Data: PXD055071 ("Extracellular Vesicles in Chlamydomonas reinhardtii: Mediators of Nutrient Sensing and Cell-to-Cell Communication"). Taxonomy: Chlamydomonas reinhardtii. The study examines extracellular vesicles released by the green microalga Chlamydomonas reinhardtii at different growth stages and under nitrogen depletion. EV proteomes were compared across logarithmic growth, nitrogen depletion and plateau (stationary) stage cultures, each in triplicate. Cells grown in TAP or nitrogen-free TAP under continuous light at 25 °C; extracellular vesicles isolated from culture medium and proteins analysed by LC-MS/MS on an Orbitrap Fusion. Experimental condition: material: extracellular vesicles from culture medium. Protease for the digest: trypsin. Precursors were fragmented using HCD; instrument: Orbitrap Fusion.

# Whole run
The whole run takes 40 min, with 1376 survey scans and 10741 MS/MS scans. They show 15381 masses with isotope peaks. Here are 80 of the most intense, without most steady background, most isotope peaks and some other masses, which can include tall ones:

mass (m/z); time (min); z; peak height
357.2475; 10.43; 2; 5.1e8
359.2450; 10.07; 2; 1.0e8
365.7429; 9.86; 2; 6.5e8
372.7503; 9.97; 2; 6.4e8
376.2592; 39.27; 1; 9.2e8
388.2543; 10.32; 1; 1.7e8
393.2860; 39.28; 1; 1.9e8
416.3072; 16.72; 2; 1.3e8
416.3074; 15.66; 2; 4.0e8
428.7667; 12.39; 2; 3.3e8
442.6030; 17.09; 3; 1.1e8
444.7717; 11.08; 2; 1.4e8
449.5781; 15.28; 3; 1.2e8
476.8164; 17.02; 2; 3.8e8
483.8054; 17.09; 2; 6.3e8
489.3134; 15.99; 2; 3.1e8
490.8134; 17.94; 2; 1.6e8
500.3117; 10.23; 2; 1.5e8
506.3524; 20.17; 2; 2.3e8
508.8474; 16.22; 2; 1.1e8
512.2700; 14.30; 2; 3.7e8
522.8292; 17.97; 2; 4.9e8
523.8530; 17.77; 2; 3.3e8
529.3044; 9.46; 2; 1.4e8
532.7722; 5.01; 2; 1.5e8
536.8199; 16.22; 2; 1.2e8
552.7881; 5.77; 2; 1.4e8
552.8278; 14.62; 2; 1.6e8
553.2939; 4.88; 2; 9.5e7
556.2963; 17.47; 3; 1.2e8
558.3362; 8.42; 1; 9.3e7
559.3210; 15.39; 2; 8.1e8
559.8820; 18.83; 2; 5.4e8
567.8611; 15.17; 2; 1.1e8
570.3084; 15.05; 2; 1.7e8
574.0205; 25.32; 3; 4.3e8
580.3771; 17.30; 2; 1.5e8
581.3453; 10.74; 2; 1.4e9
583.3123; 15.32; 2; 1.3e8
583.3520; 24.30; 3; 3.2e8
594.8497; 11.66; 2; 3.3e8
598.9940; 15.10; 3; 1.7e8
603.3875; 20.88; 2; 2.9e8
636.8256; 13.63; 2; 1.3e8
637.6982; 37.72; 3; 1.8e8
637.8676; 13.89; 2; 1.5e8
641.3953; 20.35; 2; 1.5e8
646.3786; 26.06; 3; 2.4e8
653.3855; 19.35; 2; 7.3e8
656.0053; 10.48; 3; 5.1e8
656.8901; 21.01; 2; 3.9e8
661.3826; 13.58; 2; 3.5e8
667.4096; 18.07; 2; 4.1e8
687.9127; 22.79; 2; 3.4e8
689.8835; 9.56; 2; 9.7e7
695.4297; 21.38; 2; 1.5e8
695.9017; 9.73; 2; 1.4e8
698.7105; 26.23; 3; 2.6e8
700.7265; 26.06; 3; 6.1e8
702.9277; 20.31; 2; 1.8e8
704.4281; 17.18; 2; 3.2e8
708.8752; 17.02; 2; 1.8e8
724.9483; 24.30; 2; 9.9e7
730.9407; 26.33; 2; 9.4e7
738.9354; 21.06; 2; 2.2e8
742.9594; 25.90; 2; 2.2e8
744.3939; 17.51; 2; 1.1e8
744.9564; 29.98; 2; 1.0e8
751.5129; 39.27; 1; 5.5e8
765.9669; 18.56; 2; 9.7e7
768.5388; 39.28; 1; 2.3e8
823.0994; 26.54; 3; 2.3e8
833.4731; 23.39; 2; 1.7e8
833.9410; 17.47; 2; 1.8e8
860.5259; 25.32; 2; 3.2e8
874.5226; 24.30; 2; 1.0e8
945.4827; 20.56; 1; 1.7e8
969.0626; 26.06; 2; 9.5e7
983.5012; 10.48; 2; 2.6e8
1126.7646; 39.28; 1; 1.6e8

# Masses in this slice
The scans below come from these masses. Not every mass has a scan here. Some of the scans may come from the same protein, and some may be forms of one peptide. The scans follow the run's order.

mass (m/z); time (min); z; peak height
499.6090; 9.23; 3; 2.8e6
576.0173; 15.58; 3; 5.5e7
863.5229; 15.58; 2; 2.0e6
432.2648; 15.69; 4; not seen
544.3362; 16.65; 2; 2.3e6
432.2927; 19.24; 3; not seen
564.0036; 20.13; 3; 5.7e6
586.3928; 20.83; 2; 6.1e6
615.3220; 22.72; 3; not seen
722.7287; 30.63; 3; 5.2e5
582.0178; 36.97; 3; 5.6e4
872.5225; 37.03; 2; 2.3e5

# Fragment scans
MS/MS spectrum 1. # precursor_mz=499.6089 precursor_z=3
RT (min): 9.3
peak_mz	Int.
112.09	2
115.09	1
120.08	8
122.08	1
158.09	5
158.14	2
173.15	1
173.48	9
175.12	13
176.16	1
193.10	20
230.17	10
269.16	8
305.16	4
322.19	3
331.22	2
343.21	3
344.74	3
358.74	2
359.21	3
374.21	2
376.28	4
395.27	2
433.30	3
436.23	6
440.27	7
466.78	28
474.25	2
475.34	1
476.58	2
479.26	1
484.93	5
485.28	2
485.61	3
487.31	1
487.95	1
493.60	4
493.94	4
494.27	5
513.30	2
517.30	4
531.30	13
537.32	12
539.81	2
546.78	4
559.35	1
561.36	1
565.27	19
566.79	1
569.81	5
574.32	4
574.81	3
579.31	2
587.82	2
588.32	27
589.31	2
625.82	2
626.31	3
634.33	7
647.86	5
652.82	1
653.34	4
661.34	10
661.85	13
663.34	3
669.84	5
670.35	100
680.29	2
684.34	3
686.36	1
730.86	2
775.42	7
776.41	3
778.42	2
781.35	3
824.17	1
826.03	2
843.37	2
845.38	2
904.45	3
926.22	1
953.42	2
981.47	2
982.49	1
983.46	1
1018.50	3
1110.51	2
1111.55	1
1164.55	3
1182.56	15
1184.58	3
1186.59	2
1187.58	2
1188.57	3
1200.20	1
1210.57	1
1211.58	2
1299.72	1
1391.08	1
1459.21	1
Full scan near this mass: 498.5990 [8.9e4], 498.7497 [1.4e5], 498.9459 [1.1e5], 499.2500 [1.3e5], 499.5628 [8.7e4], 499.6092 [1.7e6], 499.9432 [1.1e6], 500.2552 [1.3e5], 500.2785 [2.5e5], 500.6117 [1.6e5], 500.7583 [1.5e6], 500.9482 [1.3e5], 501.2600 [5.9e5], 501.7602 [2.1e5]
Assignment: [TMT6plex]-EK[TMT6plex]TDENFR
Certainty: secure, 99%
Peak annotations: Imm-R-17 (112.09), Imm-F (120.08), y1-17 (158.09), y1 (175.12), whole tag (230.17), y2-17 (305.16), y2 (322.19), a1 (331.22), b2^2+ (358.74), b1 (359.21), y3 (436.23), b4^2+ (466.78), p-18^3+ (493.60), p-18^3+ M+1 (493.94), p-18^3+ M+2 (494.27), b5^2+ (531.30), y4 (565.27), y7^2+ (569.81), b6-18^2+ (579.31), b6^2+ (588.32), b7-17^2+ (653.34), b7^2+ (661.85), y6 (781.35)

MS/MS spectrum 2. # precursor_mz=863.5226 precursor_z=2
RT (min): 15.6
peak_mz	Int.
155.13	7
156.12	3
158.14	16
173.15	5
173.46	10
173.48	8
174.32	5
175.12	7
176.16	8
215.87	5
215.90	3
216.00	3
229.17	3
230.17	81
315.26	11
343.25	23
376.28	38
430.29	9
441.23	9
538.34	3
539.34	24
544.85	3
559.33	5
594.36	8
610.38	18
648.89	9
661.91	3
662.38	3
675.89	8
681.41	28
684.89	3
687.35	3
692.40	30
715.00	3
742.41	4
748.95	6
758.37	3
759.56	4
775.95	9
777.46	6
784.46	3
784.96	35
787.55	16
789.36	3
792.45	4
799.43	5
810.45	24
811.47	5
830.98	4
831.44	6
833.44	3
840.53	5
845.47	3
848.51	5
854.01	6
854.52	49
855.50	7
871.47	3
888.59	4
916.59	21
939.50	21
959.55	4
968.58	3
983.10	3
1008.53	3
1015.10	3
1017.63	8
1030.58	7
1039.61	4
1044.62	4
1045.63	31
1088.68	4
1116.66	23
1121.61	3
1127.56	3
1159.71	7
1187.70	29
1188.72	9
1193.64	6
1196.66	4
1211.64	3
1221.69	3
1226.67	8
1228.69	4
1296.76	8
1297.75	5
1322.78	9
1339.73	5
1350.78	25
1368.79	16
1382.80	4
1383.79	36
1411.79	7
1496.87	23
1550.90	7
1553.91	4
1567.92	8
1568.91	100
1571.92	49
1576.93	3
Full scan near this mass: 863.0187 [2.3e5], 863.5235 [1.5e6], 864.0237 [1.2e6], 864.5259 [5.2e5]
Assignment: [TMT6plex]-ISK[TMT6plex]EEAAYK[TMT6plex]
Certainty: secure, 99%
Peak annotations: whole tag (230.17), a1 (315.26), b1 (343.25), y1 (376.28), b2 (430.29), y2 (539.34), b7^2+ (594.36), y3 (610.38), y7^2+ (648.89), b8^2+ (675.89), y4 (681.41), y8^2+ (692.40), a3 (759.56), b3 (787.55), y5-18 (792.45), y5 (810.45), p-18^2+ (854.52), a4 (888.59), b4 (916.59), y6 (939.50), a5 (1017.63), b5 (1045.63), a6 (1088.68), b6 (1116.66), a7 (1159.71), b7 (1187.70), y7 (1296.76), a8 (1322.78), b8 (1350.78), y8 (1383.79)

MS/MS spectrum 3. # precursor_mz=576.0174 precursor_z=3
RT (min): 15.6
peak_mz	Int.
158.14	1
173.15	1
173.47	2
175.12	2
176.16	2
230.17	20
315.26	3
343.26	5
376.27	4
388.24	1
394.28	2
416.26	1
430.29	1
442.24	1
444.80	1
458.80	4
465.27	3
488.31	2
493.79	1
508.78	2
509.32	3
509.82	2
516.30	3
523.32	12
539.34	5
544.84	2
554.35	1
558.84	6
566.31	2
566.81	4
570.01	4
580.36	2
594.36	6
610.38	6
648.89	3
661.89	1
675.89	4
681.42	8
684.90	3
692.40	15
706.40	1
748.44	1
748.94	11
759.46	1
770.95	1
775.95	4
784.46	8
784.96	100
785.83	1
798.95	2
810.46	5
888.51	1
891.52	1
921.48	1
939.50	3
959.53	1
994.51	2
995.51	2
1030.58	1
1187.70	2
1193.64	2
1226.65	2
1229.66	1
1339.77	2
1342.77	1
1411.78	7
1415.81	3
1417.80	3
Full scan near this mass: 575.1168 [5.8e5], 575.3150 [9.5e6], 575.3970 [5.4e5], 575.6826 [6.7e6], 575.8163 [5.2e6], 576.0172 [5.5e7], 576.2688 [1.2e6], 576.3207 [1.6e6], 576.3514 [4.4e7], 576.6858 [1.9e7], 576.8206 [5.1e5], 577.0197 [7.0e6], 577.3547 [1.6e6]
The same neutral mass as scan 2, at another charge and at about the same time. The peaks in common include scan 2's y1, y2, y3, y4, y5, y6, y7^2+ and y8^2+.
Assignment: [TMT6plex]-ISK[TMT6plex]EEAAYK[TMT6plex]
Certainty: secure, 99%
Peak annotations: whole tag (230.17), a1 (315.26), b1 (343.26), y1 (376.27), b3^2+ (394.28), b2 (430.29), b4^2+ (458.80), b5^2+ (523.32), y2 (539.34), b6^2+ (558.84), p-18^3+ (570.01), b7^2+ (594.36), y3 (610.38), y7^2+ (648.89), b8^2+ (675.89), y4 (681.42), y8^2+ (692.40), y5 (810.46), y6 (939.50), b7 (1187.70)

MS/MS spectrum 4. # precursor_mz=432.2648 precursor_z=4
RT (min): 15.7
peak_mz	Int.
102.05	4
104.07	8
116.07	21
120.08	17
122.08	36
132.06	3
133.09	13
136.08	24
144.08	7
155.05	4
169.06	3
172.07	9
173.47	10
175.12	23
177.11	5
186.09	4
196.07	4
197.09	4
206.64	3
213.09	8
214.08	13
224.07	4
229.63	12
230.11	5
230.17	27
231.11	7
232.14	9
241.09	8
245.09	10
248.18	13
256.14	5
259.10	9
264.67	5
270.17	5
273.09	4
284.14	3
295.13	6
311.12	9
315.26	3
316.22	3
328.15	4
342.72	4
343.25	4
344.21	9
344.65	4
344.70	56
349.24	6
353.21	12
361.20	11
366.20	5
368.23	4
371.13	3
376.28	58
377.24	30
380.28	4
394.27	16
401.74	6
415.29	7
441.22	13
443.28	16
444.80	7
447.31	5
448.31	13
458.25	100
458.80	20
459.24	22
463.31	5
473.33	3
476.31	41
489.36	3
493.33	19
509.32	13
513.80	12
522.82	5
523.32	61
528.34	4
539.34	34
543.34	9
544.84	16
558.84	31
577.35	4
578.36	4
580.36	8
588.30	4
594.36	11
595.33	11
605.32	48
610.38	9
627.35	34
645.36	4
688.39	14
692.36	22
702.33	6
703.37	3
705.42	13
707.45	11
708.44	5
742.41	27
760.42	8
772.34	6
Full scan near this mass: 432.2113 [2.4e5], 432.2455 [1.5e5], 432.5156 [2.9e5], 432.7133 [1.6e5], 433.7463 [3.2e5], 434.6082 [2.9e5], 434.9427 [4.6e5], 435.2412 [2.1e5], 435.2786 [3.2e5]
Same neutral mass as scan 3, in a different charge state and at about the same time. Recurring here: that scan's b3^2+, b4^2+, b5^2+, b6^2+, b7^2+, y1, y2 and y3.
Assignment: [TMT6plex]-ISK[TMT6plex]EEAAYK[TMT6plex]
Certainty: secure, 99%
Peak annotations: Imm-E (102.05), Imm-Y (136.08), whole tag (230.17), y2^2+ (270.17), a1 (315.26), b1 (343.25), y1 (376.28), b3^2+ (394.27), b4^2+ (458.80), b5^2+ (523.32), y2 (539.34), b6^2+ (558.84), b7^2+ (594.36), y3 (610.38)

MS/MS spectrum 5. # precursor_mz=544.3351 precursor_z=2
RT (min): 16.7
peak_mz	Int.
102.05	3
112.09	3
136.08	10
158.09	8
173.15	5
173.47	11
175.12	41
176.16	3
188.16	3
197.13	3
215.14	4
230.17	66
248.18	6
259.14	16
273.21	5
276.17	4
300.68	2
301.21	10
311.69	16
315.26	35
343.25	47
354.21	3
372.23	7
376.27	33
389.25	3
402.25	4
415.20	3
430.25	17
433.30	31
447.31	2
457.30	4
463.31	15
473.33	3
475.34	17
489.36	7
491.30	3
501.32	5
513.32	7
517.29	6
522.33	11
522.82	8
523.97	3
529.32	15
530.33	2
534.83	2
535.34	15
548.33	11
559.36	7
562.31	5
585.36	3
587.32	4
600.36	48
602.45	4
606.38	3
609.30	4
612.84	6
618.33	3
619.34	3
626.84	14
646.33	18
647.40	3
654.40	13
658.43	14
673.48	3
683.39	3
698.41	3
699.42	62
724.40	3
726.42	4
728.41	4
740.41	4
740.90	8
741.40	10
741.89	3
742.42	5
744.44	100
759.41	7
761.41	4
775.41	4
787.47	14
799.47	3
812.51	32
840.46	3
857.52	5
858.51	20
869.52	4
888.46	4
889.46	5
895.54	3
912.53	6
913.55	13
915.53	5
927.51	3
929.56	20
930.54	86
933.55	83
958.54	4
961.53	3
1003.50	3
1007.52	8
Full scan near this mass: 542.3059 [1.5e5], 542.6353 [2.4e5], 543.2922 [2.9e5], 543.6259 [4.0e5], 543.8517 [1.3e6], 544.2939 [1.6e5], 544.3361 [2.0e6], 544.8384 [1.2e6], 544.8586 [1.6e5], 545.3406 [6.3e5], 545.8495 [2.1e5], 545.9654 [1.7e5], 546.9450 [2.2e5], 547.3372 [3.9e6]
Assignment: [TMT6plex]-AEVAVLTR
Certainty: probable, 90%
Peak annotations: Imm-E (102.05), Imm-R-17 (112.09), y1-17 (158.09), y1 (175.12), whole tag (230.17), y2-17 (259.14), a1 (273.21), y2 (276.17), b1 (301.21), y3-17 (372.23), y3 (389.25), a2 (402.25), b2 (430.25), a3 (501.32), b3 (529.32), p-18^2+ (535.34), y5 (559.36), b4 (600.36), y6 (658.43), b5 (699.42), y7 (787.47), b6 (812.51), b7-18 (895.54), b7 (913.55)

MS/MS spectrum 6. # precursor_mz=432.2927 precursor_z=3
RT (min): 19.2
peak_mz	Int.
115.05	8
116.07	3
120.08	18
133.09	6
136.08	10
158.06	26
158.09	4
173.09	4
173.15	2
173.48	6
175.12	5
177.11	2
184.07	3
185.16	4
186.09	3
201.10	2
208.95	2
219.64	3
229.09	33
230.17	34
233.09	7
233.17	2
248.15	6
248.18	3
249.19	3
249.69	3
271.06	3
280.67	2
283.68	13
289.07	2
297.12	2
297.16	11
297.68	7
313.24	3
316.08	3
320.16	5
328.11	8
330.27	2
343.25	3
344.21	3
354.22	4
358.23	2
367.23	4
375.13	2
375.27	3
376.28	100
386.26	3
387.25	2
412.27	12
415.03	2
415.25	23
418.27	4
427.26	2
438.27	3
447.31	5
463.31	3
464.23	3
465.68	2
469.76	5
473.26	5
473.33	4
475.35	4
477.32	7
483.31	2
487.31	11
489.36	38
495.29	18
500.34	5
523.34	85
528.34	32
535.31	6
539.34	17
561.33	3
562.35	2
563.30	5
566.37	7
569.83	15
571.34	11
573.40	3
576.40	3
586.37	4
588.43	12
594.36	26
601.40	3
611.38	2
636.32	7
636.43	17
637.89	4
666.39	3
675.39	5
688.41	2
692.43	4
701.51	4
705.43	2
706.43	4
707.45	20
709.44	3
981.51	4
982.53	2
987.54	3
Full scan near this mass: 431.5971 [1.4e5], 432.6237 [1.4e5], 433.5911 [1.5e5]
Assignment: [TMT6plex]-HAGVLVLK[TMT6plex]
Certainty: probable, 90%
Peak annotations: b2^2+ (219.64), whole tag (230.17), b3^2+ (248.15), b4^2+ (297.68), b5^2+ (354.22), b1 (367.23), y1 (376.28), b2 (438.27), y2 (489.36), b3 (495.29), a4 (566.37), y3 (588.43), b4 (594.36), y4 (701.51), b5 (707.45)

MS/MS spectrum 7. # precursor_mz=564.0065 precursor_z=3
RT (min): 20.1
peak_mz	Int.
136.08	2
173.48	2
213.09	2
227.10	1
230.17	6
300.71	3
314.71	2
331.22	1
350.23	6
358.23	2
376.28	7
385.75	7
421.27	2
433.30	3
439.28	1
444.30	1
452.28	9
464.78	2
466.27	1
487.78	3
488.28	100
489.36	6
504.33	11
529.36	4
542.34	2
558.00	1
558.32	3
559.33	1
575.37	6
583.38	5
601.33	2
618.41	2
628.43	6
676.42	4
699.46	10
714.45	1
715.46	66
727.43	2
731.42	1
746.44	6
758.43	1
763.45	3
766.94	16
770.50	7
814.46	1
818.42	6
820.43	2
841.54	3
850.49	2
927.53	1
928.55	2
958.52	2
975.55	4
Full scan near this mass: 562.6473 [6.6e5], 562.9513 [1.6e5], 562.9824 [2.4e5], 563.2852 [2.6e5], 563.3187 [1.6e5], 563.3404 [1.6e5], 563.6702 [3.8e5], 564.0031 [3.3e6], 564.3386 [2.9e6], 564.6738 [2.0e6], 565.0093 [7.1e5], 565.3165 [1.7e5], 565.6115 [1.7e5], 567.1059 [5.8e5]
Assignment: [TMT6plex]-TIRYPDPEIK[TMT6plex]
Certainty: probable, 90%
Peak annotations: Imm-Y (136.08), PD internal (213.09), PE internal (227.10), whole tag (230.17), b3^2+ (300.71), b1 (331.22), y4^2+ (358.23), y1 (376.28), b6^2+ (488.28), y2 (489.36), p-18^3+ (558.00), p-17^3+ (558.32), b3-17 (583.38), b8^2+ (601.33), y3 (618.41), y4 (715.46), b4-17 (746.44), y6 (927.53), b6-17 (958.52), b6 (975.55)

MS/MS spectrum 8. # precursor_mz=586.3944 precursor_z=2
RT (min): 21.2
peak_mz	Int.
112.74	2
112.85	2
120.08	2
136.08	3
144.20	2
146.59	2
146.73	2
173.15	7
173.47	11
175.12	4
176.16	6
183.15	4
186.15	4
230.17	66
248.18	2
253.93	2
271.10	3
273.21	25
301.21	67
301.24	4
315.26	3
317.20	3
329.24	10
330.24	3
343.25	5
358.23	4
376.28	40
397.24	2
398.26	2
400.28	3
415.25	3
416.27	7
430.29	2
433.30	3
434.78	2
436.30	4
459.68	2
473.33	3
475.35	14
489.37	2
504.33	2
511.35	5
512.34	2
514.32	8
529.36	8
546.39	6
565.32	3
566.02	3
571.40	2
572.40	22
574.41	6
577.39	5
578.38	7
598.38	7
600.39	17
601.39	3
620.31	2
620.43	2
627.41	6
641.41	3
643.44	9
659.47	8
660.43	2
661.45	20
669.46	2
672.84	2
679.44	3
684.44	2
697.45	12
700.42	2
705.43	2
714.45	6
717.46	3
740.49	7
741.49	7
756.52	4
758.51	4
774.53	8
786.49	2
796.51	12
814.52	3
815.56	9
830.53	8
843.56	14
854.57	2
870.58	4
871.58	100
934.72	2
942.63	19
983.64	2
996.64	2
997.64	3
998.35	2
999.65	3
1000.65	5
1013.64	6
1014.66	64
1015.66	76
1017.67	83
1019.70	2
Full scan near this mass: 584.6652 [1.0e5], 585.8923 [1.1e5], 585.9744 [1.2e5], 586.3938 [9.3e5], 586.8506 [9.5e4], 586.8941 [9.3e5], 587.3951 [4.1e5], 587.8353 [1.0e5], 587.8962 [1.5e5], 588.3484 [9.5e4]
Assignment: [TMT6plex]-APLSVVK[TMT6plex]
Certainty: probable, 85%
Alternatives: other (outside chance, 15%)
Peak annotations: whole tag (230.17), a1 (273.21), b1 (301.21), y1 (376.28), PLSV internal (397.24), b2 (398.26), y6^2+ (436.30), y2 (475.35), b3 (511.35), y3 (574.41), p-18^2+ (577.39), b4 (598.38), y4-18 (643.44), y4 (661.45), b5-18 (679.44), b5 (697.45), y5-18 (756.52), y5 (774.53), b6 (796.51), y6 (871.58)

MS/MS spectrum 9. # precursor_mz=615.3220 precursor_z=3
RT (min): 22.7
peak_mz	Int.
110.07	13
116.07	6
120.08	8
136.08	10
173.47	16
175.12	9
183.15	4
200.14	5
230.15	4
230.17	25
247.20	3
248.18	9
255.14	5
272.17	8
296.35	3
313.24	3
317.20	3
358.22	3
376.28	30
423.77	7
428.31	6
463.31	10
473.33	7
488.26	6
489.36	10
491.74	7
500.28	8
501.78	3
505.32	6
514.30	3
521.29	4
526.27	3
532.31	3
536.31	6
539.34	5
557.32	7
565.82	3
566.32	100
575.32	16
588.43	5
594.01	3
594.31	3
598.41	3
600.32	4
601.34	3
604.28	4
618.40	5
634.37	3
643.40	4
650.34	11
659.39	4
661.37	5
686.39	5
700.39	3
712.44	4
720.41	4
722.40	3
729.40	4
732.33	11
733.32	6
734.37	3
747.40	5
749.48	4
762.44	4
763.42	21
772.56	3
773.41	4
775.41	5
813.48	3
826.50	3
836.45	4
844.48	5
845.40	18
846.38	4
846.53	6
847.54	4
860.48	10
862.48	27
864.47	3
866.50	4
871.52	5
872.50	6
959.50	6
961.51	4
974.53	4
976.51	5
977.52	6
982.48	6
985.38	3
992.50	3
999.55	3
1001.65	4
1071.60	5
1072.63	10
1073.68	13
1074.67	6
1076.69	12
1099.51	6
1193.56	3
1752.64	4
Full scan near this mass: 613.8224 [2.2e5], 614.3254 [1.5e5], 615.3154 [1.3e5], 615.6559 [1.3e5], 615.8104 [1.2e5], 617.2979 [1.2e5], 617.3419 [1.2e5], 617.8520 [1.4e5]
Assignment: [TMT6plex]-GSFEIVHIEDAAGNR
Certainty: secure, 99%
Peak annotations: Imm-H (110.07), Imm-F (120.08), y1 (175.12), whole tag (230.17), y5 (488.26), y9^2+ (491.74), b7^2+ (500.28), b3 (521.29), b4 (650.34), y7 (732.33), b5 (763.42), b6-18 (844.48), y8 (845.40), b6 (862.48), y9 (982.48), b7 (999.55)

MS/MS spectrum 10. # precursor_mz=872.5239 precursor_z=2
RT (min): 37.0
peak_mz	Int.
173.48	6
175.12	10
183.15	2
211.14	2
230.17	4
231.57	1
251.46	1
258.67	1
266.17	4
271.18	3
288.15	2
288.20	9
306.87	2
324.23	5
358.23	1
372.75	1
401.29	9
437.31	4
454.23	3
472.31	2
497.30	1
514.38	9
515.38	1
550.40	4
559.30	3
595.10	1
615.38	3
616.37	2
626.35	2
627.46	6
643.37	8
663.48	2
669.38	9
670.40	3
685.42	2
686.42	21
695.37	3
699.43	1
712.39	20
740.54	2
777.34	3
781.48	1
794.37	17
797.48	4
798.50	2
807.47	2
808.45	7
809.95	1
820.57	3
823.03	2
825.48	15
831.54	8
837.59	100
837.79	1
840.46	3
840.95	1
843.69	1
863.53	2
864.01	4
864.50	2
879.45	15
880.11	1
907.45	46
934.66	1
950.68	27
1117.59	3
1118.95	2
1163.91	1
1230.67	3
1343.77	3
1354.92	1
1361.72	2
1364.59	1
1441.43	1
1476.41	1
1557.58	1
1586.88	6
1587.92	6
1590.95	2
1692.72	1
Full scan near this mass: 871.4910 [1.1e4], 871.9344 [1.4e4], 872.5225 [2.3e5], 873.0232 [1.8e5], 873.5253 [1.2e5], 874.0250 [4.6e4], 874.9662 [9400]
Assignment: [TMT6plex]-QREC[Trioxidation]LPLLLILR
Certainty: probable, 90%
Peak annotations: y1 (175.12), LP-28 internal (183.15), LP internal (211.14), whole tag (230.17), y2-17 (271.18), y2 (288.20), LPL internal (324.23), b1 (358.23), y3 (401.29), LPLL internal (437.31), b2-17 (497.30), PLLLI internal (550.40), b7^2+ (559.30), a3 (615.38), b3-17 (626.35), y5 (627.46), b3 (643.37), PLLLIL internal (663.48), y6 (740.54), b4-17 (777.34), b4 (794.37), y7-17 (820.57), y7 (837.59), p-18^2+ (863.53), p-17^2+ (864.01), a5 (879.45), b5 (907.45), y8 (950.68), b7 (1117.59), b8 (1230.67), b9 (1343.77)

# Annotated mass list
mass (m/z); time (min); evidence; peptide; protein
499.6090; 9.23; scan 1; [TMT6plex]-EK[TMT6plex]TDENFR; 40S ribosomal protein S4 (A8IMP6)
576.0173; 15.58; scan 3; [TMT6plex]-ISK[TMT6plex]EEAAYK[TMT6plex]; 40S ribosomal protein S4 (A8IMP6)
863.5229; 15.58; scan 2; [TMT6plex]-ISK[TMT6plex]EEAAYK[TMT6plex]; 40S ribosomal protein S4 (A8IMP6)
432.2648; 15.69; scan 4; [TMT6plex]-ISK[TMT6plex]EEAAYK[TMT6plex]; 40S ribosomal protein S4 (A8IMP6)
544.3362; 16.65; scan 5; [TMT6plex]-AEVAVLTR; Fibrocystin-L (A0A2K3DA82)
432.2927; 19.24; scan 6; [TMT6plex]-HAGVLVLK[TMT6plex]; Fibrocystin-L (A0A2K3DA82)
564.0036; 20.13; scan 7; [TMT6plex]-TIRYPDPEIK[TMT6plex]; 40S ribosomal protein S4 (A8IMP6)
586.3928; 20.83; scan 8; [TMT6plex]-APLSVVK[TMT6plex]; Fibrocystin-L (A0A2K3DA82)
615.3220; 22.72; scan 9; [TMT6plex]-GSFEIVHIEDAAGNR; 40S ribosomal protein S4 (A8IMP6)
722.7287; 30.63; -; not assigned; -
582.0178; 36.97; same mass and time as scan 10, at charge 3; [TMT6plex]-QREC[Trioxidation]LPLLLILR; 40S ribosomal protein S4 (A8IMP6)
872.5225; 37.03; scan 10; [TMT6plex]-QREC[Trioxidation]LPLLLILR; 40S ribosomal protein S4 (A8IMP6)

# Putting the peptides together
- Scans 1, 2, 3, 4, 7, 9 and 10: 5 peptides of 40S ribosomal protein S4 (CHLRE_06g308250v5, A8IMP6). These scans cover residues 38-49, 93-100, 114-122, 146-155 and 203-217 of its 261 residues.
- Scans 5, 6 and 8: 3 peptides of Fibrocystin-L (CHLRE_10g436800v5, A0A2K3DA82). These scans cover residues 850-856, 2580-2587 and 3714-3721 of its 5102 residues.